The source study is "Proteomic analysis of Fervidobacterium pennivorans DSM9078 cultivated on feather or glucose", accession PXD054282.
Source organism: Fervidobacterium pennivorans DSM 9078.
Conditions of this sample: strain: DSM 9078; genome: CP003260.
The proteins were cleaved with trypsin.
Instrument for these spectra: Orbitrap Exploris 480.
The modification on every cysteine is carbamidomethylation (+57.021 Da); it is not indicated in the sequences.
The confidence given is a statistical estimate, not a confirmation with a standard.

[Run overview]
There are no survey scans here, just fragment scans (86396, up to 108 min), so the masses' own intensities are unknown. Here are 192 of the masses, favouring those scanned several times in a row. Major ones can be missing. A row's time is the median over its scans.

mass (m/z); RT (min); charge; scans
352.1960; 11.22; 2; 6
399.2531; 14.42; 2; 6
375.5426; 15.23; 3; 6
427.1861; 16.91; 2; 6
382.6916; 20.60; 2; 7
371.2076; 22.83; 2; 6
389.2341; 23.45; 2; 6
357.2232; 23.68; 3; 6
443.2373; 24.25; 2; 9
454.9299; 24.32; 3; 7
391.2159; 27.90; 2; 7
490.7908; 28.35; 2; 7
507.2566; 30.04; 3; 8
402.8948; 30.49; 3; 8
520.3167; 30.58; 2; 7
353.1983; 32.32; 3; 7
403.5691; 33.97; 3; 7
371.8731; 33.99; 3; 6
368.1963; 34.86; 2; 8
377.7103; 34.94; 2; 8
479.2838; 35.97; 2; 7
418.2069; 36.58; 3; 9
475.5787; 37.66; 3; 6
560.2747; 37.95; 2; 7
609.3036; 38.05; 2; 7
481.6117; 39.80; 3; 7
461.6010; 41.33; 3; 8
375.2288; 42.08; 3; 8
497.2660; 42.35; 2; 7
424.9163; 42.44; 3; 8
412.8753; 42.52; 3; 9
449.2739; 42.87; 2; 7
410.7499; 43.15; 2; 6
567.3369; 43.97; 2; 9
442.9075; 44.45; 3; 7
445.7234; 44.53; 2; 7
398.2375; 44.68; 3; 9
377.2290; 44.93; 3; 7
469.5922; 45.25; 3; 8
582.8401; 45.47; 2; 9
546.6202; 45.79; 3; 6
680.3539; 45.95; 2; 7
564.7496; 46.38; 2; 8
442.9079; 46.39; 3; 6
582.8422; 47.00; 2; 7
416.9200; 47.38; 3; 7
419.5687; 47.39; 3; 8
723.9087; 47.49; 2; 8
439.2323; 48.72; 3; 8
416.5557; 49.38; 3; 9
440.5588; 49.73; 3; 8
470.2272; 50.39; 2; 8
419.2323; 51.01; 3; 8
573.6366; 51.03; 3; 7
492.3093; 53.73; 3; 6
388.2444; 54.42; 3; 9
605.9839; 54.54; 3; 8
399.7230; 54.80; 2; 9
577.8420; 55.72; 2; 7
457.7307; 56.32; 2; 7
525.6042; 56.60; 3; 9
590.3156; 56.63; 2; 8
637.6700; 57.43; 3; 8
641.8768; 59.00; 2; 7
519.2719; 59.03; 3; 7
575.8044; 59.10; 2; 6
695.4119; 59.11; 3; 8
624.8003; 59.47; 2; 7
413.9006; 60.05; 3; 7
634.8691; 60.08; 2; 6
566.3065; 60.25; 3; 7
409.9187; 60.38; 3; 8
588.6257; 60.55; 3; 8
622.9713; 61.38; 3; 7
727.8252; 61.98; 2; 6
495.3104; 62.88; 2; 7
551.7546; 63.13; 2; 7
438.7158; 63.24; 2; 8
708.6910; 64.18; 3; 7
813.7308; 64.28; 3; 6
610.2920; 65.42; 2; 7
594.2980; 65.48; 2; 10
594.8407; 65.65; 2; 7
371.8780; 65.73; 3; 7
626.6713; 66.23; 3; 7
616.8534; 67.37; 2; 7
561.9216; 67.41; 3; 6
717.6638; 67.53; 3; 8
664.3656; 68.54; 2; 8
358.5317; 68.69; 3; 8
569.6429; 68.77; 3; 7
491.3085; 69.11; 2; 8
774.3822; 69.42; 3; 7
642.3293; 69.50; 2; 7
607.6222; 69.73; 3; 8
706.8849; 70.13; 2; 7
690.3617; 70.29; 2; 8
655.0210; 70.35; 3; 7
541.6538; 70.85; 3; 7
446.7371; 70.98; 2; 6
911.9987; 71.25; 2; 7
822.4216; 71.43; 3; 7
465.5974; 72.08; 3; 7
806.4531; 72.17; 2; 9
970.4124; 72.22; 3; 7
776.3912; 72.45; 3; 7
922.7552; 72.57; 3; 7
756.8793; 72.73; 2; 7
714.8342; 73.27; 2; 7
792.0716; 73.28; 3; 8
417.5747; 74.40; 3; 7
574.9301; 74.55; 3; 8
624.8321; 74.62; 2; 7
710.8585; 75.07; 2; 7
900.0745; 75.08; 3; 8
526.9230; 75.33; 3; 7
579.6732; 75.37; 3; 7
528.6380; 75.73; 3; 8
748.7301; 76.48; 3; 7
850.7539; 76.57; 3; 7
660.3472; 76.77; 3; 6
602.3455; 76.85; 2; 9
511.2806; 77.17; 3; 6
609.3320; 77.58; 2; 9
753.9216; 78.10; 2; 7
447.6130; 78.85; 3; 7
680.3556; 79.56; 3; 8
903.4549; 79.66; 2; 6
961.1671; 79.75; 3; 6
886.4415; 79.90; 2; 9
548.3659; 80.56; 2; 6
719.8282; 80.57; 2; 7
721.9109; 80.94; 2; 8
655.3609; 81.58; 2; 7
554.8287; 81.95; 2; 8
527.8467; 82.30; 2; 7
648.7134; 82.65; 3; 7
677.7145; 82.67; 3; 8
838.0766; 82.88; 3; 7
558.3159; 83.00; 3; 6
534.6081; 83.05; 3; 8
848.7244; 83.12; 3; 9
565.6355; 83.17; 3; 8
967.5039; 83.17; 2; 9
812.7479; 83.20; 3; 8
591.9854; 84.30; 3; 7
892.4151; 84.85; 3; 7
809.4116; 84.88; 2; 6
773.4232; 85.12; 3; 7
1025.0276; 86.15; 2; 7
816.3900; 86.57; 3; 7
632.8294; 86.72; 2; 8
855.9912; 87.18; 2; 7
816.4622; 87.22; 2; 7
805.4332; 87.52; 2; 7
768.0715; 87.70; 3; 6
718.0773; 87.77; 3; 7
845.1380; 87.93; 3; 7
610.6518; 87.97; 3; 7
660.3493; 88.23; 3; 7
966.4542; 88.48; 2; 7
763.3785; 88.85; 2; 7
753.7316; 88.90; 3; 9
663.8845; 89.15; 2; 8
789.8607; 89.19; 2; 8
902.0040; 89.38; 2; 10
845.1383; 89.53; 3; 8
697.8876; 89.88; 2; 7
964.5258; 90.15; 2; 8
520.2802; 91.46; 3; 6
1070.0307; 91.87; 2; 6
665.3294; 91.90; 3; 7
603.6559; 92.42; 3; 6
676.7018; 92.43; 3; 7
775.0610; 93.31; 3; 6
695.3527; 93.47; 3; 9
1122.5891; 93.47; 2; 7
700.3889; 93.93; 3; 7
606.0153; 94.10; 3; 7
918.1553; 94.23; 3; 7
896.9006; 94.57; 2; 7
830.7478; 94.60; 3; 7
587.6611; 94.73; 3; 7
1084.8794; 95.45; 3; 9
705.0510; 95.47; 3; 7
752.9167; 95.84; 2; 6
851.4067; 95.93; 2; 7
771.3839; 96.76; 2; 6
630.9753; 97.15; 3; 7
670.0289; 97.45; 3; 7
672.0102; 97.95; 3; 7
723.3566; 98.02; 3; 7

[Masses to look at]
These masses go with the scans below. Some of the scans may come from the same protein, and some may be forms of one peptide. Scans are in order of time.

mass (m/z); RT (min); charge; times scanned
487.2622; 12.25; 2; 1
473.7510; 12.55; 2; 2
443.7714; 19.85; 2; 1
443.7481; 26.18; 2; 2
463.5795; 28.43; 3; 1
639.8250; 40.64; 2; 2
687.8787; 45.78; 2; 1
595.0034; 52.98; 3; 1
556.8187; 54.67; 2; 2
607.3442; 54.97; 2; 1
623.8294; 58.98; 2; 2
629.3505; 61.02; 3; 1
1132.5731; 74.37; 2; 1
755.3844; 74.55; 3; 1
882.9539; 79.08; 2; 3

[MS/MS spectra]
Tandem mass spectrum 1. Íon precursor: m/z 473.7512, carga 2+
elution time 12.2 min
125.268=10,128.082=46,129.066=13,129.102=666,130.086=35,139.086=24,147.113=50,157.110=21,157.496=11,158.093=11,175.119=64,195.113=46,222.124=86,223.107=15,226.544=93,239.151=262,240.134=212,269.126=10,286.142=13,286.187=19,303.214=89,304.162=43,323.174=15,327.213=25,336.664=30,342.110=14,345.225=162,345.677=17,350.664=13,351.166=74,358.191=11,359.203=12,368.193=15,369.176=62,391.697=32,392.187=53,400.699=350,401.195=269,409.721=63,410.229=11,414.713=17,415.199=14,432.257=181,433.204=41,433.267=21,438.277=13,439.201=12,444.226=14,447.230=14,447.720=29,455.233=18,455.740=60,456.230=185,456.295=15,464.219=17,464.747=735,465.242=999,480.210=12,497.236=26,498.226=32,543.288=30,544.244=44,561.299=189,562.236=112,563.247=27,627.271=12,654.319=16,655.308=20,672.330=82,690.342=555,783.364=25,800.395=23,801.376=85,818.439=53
Interpretation: QKEEERK
P(correct): 99%
Competing matches: none in contention
Annotation:
y1-H2O	129.102
y1-NH3	130.086
y1	147.113
b2-H2O	239.151
b2-NH3	240.134
y2-NH3	286.187
y2	303.214
y5++	345.677
b3-H2O	368.193
b3-NH3	369.176
b6-H2O++	391.697
b6-NH3++	392.187
b6++	400.699
y6++	409.721
y3	432.257
precursor-H2O++	464.747
precursor-NH3++	465.242
b4-H2O	497.236
b4-NH3	498.226
y4-H2O	543.288
y4	561.299
y5-H2O	672.330
y5	690.342
b6-NH3	783.364
b6	800.395
y6	818.439

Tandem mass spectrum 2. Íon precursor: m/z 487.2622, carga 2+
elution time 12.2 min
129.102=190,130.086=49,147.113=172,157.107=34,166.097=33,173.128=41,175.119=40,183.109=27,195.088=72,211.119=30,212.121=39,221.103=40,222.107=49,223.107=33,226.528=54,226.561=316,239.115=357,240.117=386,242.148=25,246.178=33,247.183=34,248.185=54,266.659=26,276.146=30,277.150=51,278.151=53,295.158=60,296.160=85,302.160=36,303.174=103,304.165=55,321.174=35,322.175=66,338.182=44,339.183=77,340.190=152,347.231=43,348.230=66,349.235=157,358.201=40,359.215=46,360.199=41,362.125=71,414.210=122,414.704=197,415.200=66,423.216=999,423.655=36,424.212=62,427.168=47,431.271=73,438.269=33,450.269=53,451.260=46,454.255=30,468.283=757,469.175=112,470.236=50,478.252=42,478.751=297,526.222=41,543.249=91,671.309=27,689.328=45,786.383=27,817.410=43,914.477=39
Interpretation: RQEEQRK
P(correct): 90%
Competing matches: none in contention
Annotation:
y1-H2O	129.102
y1-NH3	130.086
y1	147.113
b3	414.210
y3	431.271
precursor-H2O++	478.252
precursor-NH3++	478.751
b4-NH3	526.222
b4	543.249
b5	671.309
y6	817.410

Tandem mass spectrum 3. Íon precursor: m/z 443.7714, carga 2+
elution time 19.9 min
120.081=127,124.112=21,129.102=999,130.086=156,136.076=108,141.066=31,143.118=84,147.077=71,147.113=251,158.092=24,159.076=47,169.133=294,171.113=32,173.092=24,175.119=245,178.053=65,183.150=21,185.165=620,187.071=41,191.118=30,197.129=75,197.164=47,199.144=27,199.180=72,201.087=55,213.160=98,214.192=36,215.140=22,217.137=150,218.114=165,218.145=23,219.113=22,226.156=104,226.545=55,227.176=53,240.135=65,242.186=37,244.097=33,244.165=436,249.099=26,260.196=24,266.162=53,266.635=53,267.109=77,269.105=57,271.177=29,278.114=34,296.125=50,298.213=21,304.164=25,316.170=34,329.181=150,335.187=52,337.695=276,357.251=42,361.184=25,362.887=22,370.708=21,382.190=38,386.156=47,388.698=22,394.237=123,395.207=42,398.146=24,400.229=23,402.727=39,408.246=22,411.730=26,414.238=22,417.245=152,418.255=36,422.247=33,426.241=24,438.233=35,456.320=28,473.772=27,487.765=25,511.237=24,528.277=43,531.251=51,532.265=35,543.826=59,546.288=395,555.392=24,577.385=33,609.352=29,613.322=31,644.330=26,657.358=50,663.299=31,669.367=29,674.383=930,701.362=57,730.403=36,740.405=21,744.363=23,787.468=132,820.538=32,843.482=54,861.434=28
Interpretation: VIKELER
P(correct): 70%
Competing matches: VIKEIER (30%)
These differ only by I and L, which have the same mass.
Annotation for the first candidate:
y1-NH3	158.092
y1	175.119
a2	185.165
b2	213.160
y2	304.164
y5-NH3++	329.181
y5++	337.695
y6++	394.237
y3	417.245
y4-H2O	528.277
y4	546.288
y5-NH3	657.358
y5	674.383
y6	787.468

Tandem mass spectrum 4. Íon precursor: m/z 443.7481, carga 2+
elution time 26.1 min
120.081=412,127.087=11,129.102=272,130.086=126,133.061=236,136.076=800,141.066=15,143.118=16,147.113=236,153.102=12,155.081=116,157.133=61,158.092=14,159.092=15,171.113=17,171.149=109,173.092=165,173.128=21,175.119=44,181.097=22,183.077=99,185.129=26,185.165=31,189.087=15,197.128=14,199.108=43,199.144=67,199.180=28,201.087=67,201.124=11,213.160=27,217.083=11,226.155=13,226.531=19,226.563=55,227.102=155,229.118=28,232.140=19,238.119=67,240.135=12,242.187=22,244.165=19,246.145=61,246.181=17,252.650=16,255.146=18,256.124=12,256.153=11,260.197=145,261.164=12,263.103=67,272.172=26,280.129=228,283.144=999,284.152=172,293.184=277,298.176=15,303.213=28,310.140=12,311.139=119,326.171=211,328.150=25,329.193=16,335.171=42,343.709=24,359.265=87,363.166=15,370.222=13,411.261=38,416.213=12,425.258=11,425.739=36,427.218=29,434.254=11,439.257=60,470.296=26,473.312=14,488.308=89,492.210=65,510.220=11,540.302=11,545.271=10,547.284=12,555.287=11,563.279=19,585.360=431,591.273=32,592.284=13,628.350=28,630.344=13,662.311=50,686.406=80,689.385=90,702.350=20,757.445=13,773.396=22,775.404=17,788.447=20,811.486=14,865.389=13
Interpretation: EATPEVIK
P(correct): 99%
Competing matches: none in contention
Annotation:
y1-H2O	129.102
y1-NH3	130.086
y1	147.113
a2	173.092
b2-H2O	183.077
b2	201.087
y2-H2O	242.187
y2	260.197
y5++	293.184
int TPE-H2O	310.140
int PEV	326.171
int TPE	328.150
y6++	343.709
y3	359.265
y7-H2O++	370.222
int TPEV	427.218
int PEVI	439.257
y4-H2O	470.296
y4	488.308
b5-H2O	510.220
y5	585.360
y6	686.406
y7	757.445

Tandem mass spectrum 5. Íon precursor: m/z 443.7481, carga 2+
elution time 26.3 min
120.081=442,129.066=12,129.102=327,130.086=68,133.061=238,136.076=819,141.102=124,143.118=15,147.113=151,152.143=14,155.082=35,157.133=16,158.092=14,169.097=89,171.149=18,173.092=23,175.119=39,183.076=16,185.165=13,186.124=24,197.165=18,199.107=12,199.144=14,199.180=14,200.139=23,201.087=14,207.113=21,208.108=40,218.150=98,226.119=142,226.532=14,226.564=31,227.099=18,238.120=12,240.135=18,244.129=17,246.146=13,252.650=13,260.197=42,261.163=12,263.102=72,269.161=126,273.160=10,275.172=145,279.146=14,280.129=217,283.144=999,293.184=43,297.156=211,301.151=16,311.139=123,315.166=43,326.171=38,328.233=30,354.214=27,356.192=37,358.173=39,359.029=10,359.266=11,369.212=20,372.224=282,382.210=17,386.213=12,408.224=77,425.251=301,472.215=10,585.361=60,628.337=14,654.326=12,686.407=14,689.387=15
The same precursor as scan 4 and at about the same time. Recurring here: scan 4's b2, y1, y2, y3, y5, y5++ and y6.
Interpretation: EATPEVIK
P(correct): 90%
Competing matches: none in contention
Annotation:
y1-H2O	129.102
y1-NH3	130.086
y1	147.113
a2	173.092
b2-H2O	183.076
b2	201.087
y2	260.197
y5++	293.184
y3	359.266
y5	585.361
y6	686.407

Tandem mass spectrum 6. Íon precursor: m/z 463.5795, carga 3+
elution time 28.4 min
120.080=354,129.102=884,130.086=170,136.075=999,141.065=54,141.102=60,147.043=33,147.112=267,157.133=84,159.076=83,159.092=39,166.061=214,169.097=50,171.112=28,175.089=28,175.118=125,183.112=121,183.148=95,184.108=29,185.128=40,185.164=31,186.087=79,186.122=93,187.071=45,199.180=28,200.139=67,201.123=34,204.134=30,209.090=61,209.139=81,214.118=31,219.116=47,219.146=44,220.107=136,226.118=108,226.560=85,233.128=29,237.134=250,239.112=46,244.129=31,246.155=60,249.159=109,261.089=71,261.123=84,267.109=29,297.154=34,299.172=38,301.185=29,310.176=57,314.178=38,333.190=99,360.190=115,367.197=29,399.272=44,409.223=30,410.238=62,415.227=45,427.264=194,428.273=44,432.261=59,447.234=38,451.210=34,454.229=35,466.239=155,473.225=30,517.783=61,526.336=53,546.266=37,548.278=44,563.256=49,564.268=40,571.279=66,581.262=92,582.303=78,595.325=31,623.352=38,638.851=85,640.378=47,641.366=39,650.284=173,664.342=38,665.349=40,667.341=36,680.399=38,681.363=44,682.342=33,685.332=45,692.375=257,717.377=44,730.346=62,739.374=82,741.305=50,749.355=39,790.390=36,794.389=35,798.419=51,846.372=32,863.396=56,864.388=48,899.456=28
Interpretation: KGQIVNVS[Dehydrated]DGYAR
P(correct): 60%
Competing matches: KGQIVNVSD[Dehydrated]GYAR (25%)
Too few site-determining ions to place the modification firmly.
Annotation for the first candidate:
Imm-Y	136.075
b2-NH3	169.097
y1	175.118
b2	186.122
y2	246.155
b3-NH3	297.154
int GQI	299.172
b3	314.178
a4	399.272
y3	409.223
b4-NH3	410.238
b4	427.264
y4	466.239
y9-NH3++	473.225
b5	526.336
y5-H2O	563.256
y5	581.262
b6-NH3	623.352
b6	640.378
y6	650.284
y7	749.355
y8-NH3	846.372
y8	863.396

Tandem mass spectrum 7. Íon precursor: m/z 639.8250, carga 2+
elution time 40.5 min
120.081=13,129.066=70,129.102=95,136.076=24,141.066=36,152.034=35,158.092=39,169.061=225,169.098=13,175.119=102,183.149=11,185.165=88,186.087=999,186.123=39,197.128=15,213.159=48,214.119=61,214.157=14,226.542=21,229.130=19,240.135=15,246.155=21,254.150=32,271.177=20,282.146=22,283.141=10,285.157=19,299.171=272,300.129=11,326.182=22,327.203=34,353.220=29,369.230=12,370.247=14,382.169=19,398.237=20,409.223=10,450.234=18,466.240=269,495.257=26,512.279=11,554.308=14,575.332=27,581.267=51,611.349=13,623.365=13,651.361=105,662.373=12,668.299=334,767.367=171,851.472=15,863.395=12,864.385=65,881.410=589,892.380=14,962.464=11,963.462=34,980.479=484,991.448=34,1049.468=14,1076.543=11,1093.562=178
Interpretation: GQIVNVSDGYAR
P(correct): 99%
Competing matches: none in contention
Annotation:
Imm-Y	136.076
a2	158.092
b2-NH3	169.061
y1	175.119
int IV-CO	185.165
b2	186.087
int VN-CO	186.123
int IV	213.159
int VN	214.119
y2-NH3	229.130
y2	246.155
a3	271.177
b3-NH3	282.146
b3	299.171
int IVN	327.203
a4	370.247
b4	398.237
y3	409.223
y4	466.240
b5-NH3	495.257
b5	512.279
y5	581.267
b6	611.349
y6	668.299
y7	767.367
y8-H2O	863.395
y8-NH3	864.385
y8	881.410
y9-H2O	962.464
y9	980.479
y10-NH3	1076.543
y10	1093.562

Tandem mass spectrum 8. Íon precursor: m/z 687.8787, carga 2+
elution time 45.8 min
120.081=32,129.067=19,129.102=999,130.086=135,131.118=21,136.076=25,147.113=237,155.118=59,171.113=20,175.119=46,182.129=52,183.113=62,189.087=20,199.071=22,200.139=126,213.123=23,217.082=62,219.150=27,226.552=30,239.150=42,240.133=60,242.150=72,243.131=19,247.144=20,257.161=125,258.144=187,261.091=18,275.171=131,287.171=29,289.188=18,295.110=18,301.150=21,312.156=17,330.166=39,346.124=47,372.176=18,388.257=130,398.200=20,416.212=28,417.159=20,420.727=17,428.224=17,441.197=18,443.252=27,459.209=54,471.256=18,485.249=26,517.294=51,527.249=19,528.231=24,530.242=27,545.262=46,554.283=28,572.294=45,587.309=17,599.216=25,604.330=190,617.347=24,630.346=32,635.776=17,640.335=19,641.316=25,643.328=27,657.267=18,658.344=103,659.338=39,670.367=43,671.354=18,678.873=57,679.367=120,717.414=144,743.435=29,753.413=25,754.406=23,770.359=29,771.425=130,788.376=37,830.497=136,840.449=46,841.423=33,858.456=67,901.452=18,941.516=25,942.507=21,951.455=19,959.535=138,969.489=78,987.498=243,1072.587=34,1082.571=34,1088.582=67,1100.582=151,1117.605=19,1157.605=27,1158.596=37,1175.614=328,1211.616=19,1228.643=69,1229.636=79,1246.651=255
Interpretation: KASEELLSELQK
P(correct): 99%
Competing matches: none in contention
Annotation:
y1-H2O	129.102
y1-NH3	130.086
y1	147.113
b2-H2O	182.129
b2-NH3	183.113
int SE-CO	189.087
int SE-H2O	199.071
b2	200.139
int SE	217.082
int LQ	242.150
y2-H2O	257.161
y2-NH3	258.144
y2	275.171
b3	287.171
int LSE-H2O	312.156
int LSE	330.166
int SEE	346.124
int EEL	372.176
y3	388.257
b4-H2O	398.200
b4	416.212
int ASEE	417.159
b8-H2O++	420.727
int ELLS	443.252
int SEEL	459.209
b9-H2O++	485.249
y4	517.294
b5-H2O	527.249
b5-NH3	528.231
b5	545.262
y5-NH3	587.309
y5	604.330
a6	630.346
b6-H2O	640.335
b6-NH3	641.316
b6	658.344
precursor-H2O++	678.873
precursor-NH3++	679.367
y6	717.414
b7-H2O	753.413
b7	771.425
y7	830.497
b8-H2O	840.449
b8-NH3	841.423
b8	858.456
y8-NH3	942.507
y8	959.535
b9-H2O	969.489
b9	987.498
a10	1072.587
b10-H2O	1082.571
y9	1088.582
b10	1100.582
y10-H2O	1157.605
y10-NH3	1158.596
y10	1175.614
b11-NH3	1211.616
b11	1228.643
y11-NH3	1229.636
y11	1246.651

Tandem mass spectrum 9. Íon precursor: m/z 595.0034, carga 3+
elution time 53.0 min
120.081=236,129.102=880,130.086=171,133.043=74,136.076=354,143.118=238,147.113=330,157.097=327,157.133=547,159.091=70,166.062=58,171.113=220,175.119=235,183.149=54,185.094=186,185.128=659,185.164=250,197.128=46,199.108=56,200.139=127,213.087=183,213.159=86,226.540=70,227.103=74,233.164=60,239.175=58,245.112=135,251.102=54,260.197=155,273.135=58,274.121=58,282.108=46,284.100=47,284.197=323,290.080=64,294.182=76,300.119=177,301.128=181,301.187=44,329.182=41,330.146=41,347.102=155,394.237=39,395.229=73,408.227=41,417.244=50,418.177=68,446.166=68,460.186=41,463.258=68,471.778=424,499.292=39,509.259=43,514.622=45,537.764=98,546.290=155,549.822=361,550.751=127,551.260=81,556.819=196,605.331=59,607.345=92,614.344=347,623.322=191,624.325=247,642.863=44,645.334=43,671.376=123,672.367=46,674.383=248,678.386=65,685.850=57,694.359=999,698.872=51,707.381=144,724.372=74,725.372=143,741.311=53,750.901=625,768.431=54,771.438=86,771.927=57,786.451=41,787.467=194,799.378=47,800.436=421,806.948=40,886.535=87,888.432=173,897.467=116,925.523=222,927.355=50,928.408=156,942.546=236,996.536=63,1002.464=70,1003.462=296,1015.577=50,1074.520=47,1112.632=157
Interpretation: GLAKEATPEVIKELER
P(correct): 99%
Competing matches: none in contention
Annotation:
a2	143.118
b2	171.113
y1	175.119
y5-NH3++	329.182
y6++	394.237
y3	417.244
b5	499.292
y13+++	514.622
y4	546.290
y9++	556.819
y10++	607.345
y11++	642.863
b7	671.376
y5	674.383
y12-NH3++	698.872
y12++	707.381
b8	768.431
y13++	771.438
y6	787.467
y14++	806.948
y7	886.535
b9	897.467
b10	996.536
y8	1015.577
y9	1112.632
Looks chimeric with: SPDYTPMTFK (2+, m/z 593.78): y1 147.113, b2 185.094, y2 294.182, b3 300.119, y3 395.229, y5 623.322, y6 724.372, y8 1002.464

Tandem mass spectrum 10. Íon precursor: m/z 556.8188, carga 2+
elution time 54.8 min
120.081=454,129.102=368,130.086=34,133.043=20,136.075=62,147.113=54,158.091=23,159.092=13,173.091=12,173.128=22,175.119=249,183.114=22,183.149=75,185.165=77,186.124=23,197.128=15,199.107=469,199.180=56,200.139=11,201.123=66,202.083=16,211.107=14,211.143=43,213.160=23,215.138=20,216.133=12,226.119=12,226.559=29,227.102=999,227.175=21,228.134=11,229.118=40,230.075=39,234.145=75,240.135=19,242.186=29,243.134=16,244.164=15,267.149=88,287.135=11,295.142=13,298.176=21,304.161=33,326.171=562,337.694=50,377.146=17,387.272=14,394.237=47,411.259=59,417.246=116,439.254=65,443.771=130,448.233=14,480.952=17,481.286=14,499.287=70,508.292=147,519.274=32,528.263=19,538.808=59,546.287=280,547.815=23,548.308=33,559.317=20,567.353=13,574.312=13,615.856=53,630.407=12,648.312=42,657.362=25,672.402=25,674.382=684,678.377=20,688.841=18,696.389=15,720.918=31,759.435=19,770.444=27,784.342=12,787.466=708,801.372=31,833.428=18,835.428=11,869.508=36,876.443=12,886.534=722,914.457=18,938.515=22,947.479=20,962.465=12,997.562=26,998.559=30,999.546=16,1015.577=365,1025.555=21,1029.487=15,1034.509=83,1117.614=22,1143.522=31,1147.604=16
Compared with scan 9, the neutral mass is about 670.37 Da lighter. The peaks in common include scan 9's y1, y3, y4, y5, y6, y6++, y7 and y8. Shifted by that mass: scan 9's b9 to 227.102 (b2 here), b10 to 326.171 (b3 here).
Interpretation: PEVIKELER
P(correct): 99%
Competing matches: none in contention
Annotation:
y1-NH3	158.091
y1	175.119
int VI-CO	185.165
a2	199.107
int EV-CO	201.123
int EV-H2O	211.107
int VI	213.160
int EL-CO	215.138
b2	227.102
int EV	229.118
int IK	242.186
int EL	243.134
y2-NH3	287.135
a3	298.176
y2	304.161
b3	326.171
y5++	337.694
y6++	394.237
a4	411.259
y3	417.246
b4	439.254
y7++	443.771
y8-H2O++	499.287
y8++	508.292
y4	546.287
precursor-H2O++	547.815
precursor-NH3++	548.308
b5	567.353
y5-NH3	657.362
y5	674.382
b6-H2O	678.377
b6	696.389
y6-NH3	770.444
y6	787.466
y7-NH3	869.508
y7	886.534
b8	938.515
y8-H2O	997.562
y8-NH3	998.559
y8	1015.577

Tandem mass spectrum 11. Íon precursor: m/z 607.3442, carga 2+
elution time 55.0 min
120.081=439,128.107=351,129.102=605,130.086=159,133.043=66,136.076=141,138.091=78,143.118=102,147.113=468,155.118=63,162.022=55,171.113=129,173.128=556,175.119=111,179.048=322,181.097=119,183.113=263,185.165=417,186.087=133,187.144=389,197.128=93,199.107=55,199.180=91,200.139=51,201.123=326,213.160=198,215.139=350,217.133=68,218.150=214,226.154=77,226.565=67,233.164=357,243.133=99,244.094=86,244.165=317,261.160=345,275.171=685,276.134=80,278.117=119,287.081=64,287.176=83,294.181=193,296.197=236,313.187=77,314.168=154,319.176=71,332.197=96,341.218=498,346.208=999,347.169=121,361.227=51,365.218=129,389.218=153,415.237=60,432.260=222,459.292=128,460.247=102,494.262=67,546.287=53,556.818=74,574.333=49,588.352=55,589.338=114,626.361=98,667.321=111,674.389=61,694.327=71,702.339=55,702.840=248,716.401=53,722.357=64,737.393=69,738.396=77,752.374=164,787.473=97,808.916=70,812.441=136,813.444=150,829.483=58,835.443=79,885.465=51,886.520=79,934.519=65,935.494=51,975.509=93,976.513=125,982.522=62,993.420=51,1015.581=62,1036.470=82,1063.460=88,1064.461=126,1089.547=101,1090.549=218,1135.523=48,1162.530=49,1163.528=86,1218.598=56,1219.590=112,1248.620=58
Against scan 10, the neutral mass is about 101.05 Da heavier. The peaks in common include that scan's y1, y4, y5, y6, y7 and y8.
Interpretation: TPEVIKELER
P(correct): 75%
Competing matches: none in contention
Annotation:
a2	171.113
y1	175.119
b2-H2O	181.097
b2	199.107
y4	546.287
y9++	556.818
y5	674.389
y6	787.473
y7	886.520
y8	1015.581

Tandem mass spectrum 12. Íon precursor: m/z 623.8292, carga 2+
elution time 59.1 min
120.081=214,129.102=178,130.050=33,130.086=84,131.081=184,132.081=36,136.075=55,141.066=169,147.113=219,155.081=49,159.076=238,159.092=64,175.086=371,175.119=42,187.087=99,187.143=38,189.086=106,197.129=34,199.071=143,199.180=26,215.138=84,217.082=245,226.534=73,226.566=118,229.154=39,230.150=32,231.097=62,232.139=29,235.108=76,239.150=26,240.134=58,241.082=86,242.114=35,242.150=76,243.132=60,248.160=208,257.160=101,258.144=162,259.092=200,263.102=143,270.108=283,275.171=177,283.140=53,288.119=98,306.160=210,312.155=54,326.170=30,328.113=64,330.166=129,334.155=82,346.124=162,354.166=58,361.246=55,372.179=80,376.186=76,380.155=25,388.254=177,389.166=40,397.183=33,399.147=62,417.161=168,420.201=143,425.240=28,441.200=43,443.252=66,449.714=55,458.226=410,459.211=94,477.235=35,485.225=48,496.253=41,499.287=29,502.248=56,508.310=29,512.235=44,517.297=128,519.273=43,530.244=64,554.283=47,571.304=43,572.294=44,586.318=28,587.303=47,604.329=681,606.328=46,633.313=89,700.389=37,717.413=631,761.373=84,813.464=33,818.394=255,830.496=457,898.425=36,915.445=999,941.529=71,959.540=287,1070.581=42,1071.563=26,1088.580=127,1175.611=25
Against scan 8, this peptide measures about 128.10 Da lighter. The peaks in common include scan 8's y3, y4, y5, y6, y7, y8, y9 and y10. Moved by the same mass: scan 8's b3 to 159.076 (b2 here), b4 to 288.119 (b3 here), b5 to 417.161 (b4 here), b6 to 530.244 (b5 here).
Interpretation: ASEELLSELQK
P(correct): 99%
Competing matches: none in contention
Annotation:
y1-H2O	129.102
y1-NH3	130.086
a2	131.081
b2-H2O	141.066
y1	147.113
b2	159.076
int SE-CO	189.086
int SE-H2O	199.071
int EL-CO	215.138
int SE	217.082
int EE-CO	231.097
int EE-H2O	241.082
int LQ	242.150
int EL	243.132
y2-H2O	257.160
y2-NH3	258.144
int EE	259.092
b3-H2O	270.108
y2	275.171
b3	288.119
int LSE-H2O	312.155
int SEE-H2O	328.113
int LSE	330.166
int SEE	346.124
y3	388.254
a4	389.166
b4-H2O	399.147
b4	417.161
int ELLS	443.252
int SELQ	458.226
y4-H2O	499.287
a5	502.248
b5-H2O	512.235
y4	517.297
b5	530.244
y5-H2O	586.318
y5-NH3	587.303
y5	604.329
y6-NH3	700.389
y6	717.413
y7-NH3	813.464
y7	830.496
y8-H2O	941.529
y8	959.540
y9-NH3	1071.563
y9	1088.580
y10	1175.611
Looks chimeric with: FWPGQNVGMGR (2+, m/z 624.80): y1 175.119, y2 232.139, b2 334.155, y4 420.201, y5 519.273, y6 633.313, y7 761.373, y8 818.394, y9 915.445

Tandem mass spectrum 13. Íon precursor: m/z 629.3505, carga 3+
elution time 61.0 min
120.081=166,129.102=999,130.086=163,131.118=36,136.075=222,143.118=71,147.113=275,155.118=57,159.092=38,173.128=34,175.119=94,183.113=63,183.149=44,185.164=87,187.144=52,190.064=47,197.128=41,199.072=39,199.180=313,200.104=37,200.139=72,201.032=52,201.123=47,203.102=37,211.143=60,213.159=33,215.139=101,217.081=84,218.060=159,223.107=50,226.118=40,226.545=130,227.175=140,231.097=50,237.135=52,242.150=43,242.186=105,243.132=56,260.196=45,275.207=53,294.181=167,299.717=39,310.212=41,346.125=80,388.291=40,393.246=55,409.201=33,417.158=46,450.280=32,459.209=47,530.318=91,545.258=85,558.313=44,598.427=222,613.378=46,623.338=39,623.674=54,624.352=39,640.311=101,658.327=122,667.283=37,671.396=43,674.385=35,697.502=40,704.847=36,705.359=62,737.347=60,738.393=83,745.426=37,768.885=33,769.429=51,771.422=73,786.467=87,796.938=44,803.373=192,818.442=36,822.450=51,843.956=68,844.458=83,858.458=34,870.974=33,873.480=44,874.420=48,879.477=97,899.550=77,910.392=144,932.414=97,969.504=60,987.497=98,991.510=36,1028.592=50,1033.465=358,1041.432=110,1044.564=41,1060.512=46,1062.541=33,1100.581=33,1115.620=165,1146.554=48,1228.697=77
Against scan 8, the neutral mass is about 511.29 Da heavier. The peaks in common include that scan's b2, b5, b7, b8, b9, b10 and y1. Moved by the same mass: that scan's y2 to 786.467 (y6 here), y3 to 899.550 (y7 here), y4 to 1028.592 (y8 here), y5 to 1115.620 (y9 here), y6 to 1228.697 (y10 here).
Interpretation: KASEELLSELQKHVFK
P(correct): 99%
Competing matches: none in contention
Annotation:
Imm-F	120.081
y1-H2O	129.102
y1-NH3	130.086
y1	147.113
b2-NH3	183.113
y3++	197.128
b2	200.139
y2	294.181
int SEE	346.125
y3	393.246
y7++	450.280
int SEEL	459.209
y4	530.318
b5	545.258
y9++	558.313
precursor-H2O+++	623.338
precursor-NH3+++	623.674
y11++	671.396
b13-H2O++	738.393
y6-NH3	769.429
b7	771.422
y6	786.467
b14++	796.938
y14++	843.956
y14++ isotope	844.458
b8	858.458
y15-NH3++	870.974
y15++	879.477
y7	899.550
b9-H2O	969.504
b9	987.497
y8	1028.592
b10	1100.581
y9	1115.620
y10	1228.697
Looks chimeric with: LLTEYGCYIK (2+, m/z 630.32): b2 227.175, y2 260.196, y5 640.311, y6 803.373, y7 932.414, y8 1033.465, y9 1146.554

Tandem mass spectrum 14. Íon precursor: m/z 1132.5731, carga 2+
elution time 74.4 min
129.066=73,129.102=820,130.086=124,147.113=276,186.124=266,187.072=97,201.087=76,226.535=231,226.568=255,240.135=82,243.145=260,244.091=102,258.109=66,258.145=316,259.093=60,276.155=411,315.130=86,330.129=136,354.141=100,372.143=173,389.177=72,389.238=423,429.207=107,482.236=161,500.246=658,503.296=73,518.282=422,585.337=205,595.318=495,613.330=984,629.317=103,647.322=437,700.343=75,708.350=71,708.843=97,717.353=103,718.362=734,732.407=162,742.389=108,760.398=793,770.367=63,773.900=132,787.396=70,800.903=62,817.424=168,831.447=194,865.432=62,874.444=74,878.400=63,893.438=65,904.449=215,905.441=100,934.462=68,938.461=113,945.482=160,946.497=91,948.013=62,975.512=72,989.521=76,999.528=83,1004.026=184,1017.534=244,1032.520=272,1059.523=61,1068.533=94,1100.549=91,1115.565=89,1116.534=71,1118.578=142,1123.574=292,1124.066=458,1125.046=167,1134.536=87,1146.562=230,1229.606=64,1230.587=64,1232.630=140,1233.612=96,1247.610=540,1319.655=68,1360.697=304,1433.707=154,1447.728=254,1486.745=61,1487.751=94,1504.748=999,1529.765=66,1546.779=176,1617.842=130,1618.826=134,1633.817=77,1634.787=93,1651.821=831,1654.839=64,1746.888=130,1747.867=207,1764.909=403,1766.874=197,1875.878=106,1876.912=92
Interpretation: AGEGGKLFGSLTNSNIAEEIEK
P(correct): 99%
Competing matches: none in contention
Annotation:
b2	129.066
y1-H2O	129.102
y1-NH3	130.086
y1	147.113
int GK	186.124
int GE	187.072
int AE	201.087
int GGK	243.145
int GEG	244.091
b3	258.109
y2-H2O	258.145
int EE	259.093
y2	276.155
b4	315.130
int AEE	330.129
b5-H2O	354.141
y3	389.238
int NSNI	429.207
b6-H2O	482.236
b6	500.246
y4	518.282
a7	585.337
b7-H2O	595.318
b7	613.330
y5-H2O	629.317
y5	647.322
y6-H2O	700.343
b15-H2O++	708.350
b15-NH3++	708.843
b15++	717.353
y6	718.362
a8	732.407
b8-H2O	742.389
b8	760.398
b16++	773.900
b17-NH3++	800.903
b9	817.424
y7	831.447
b18-NH3++	865.432
y16-NH3++	874.444
b10	904.449
b19++	938.461
y8	945.482
y18++	975.512
b11-H2O	999.528
y19++	1004.026
b11	1017.534
y9	1032.520
b21++	1059.523
y20++	1068.533
b12	1118.578
precursor-H2O++	1123.574
precursor-NH3++	1124.066
y10	1146.562
y11-H2O	1229.606
y11-NH3	1230.587
b13	1232.630
y11	1247.610
b14	1319.655
y12	1360.697
b15	1433.707
y13	1447.728
y14-H2O	1486.745
y14-H2O isotope	1487.751
y14	1504.748
b16-NH3	1529.765
b16	1546.779
b17	1617.842
y15-H2O	1633.817
y15-NH3	1634.787
y15	1651.821
b18	1746.888
y16-NH3	1747.867
y16	1764.909

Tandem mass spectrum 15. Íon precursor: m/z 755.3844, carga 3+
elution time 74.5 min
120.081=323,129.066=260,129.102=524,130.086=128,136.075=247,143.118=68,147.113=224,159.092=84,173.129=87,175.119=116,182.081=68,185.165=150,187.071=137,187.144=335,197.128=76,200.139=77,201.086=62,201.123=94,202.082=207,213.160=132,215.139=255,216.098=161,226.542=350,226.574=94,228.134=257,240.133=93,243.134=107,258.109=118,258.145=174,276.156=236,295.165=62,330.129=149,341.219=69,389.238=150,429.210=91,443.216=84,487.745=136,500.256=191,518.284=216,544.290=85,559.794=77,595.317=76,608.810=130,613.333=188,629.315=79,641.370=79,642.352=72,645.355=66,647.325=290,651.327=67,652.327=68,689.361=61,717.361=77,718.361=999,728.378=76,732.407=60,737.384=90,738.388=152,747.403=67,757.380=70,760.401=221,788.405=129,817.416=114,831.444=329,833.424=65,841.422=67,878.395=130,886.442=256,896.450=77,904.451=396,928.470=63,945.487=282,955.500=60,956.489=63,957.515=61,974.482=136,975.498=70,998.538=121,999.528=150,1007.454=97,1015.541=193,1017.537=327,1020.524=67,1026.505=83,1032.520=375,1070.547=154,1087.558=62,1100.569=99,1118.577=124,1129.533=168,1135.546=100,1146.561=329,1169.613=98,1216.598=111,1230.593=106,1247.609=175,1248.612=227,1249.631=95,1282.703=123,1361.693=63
The same neutral mass as scan 14, at another charge and at about the same time. Recurring here: scan 14's y4, y5, y6, y7, y8, y9, y10 and y11.
Interpretation: AGEGGKLFGSLTNSNIAEEIEK
P(correct): 99%
Competing matches: none in contention
Annotation:
Imm-F	120.081
b2	129.066
y1-H2O	129.102
y1-NH3	130.086
y1	147.113
int SL-CO	173.129
int GE	187.071
int LT-CO	187.144
int LT-H2O	197.128
int NI-CO	200.139
int AE	201.086
int SL	201.123
int NS	202.082
int LT	215.139
int TN	216.098
int NI	228.134
int EI	243.134
b3	258.109
y2-H2O	258.145
y2	276.156
int AEE	330.129
y3	389.238
int NSNI	429.210
int IAEE	443.216
y4	518.284
b12++	559.794
b7-H2O	595.317
b7	613.333
y5-H2O	629.315
y5	647.325
b14-H2O++	651.327
b15++	717.361
y6	718.361
a8	732.407
b8	760.401
b9	817.416
y7	831.444
b10-H2O	886.442
b10	904.451
y8-NH3	928.470
y8	945.487
b11-H2O	999.528
b11	1017.537
y9	1032.520
b12-H2O	1100.569
b12	1118.577
y10-NH3	1129.533
y10	1146.561
y11-NH3	1230.593
y11	1247.609
y11 isotope	1248.612

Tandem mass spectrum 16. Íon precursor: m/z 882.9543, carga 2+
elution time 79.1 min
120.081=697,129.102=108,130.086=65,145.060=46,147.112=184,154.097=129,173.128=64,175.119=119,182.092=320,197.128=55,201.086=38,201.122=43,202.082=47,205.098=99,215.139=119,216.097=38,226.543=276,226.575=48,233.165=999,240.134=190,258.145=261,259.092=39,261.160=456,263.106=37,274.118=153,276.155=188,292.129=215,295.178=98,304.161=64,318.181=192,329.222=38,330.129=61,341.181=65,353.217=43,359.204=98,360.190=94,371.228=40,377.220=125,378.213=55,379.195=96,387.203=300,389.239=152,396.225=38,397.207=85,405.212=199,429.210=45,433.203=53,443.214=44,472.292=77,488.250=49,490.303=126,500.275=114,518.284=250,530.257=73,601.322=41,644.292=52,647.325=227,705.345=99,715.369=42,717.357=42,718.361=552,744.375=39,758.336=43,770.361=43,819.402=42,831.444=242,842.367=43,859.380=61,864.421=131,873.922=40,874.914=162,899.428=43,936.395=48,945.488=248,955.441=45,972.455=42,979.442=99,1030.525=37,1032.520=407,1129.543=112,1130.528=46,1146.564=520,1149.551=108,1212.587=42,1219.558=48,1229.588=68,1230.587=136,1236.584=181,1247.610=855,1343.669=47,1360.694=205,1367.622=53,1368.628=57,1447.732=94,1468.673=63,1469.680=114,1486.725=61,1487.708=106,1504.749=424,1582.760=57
Compared with scan 15, this peptide measures about 499.24 Da lighter. The peaks in common include that scan's y3, y4, y5, y6, y7, y8, y9 and y10. Moved by the same mass: scan 15's b8 to 261.160 (b2 here), b9 to 318.181 (b3 here), b10 to 405.212 (b4 here).
Interpretation: LFGSLTNSNIAEEIEK
P(correct): 99%
Competing matches: none in contention
Annotation:
Imm-F	120.081
y1-H2O	129.102
y1-NH3	130.086
int GS	145.060
y1	147.112
int SL-CO	173.128
int LT-H2O	197.128
int AE	201.086
int SL	201.122
int NS	202.082
int FG	205.098
int LT	215.139
int TN	216.097
a2	233.165
y2-H2O	258.145
int EE	259.092
b2	261.160
int FGS-H2O	274.118
y2	276.155
int FGS	292.129
b3	318.181
int AEE	330.129
y3-H2O	371.228
a4	377.220
b4-H2O	387.203
y3	389.239
b4	405.212
int NSNI	429.210
int IAEE	443.214
y4-H2O	500.275
y4	518.284
y5	647.325
y6	718.361
y7	831.444
y8	945.488
b10-NH3	1030.525
y9	1032.520
y10-NH3	1129.543
y10	1146.564
y12-NH3	1343.669
y12	1360.694
y13	1447.732
y14-H2O	1486.725
y14-NH3	1487.708
y14	1504.749

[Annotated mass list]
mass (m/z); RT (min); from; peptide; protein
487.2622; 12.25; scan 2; RQEEQRK; rplI
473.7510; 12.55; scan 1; QKEEERK; rplI
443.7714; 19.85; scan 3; VIKELER (I or L uncertain); rplI
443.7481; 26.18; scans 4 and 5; EATPEVIK; rplI
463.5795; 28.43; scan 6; KGQIVNVS[Dehydrated]DGYAR (site uncertain); rplI
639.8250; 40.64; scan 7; GQIVNVSDGYAR; rplI
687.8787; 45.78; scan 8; KASEELLSELQK; rplI
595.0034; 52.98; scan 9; GLAKEATPEVIKELER; rplI
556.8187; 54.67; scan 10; PEVIKELER; rplI
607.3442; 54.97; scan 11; TPEVIKELER (uncertain); rplI, if the peptide is right
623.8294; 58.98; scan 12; ASEELLSELQK; rplI
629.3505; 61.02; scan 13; KASEELLSELQKHVFK; rplI
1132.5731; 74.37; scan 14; AGEGGKLFGSLTNSNIAEEIEK; rplI
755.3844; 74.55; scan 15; AGEGGKLFGSLTNSNIAEEIEK; rplI
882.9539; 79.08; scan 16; LFGSLTNSNIAEEIEK; rplI

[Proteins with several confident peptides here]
- Scans 1, 2, 3, 4, 5, 6, 7, 8, 9, 10, 12, 13, 14, 15 and 16: 13 peptides of Large ribosomal subunit protein bL9 (rplI, H9UDB2). These scans cover residues 15-27, 34-78 and 83-104 of its 150 residues. Scan 11 may belong here too.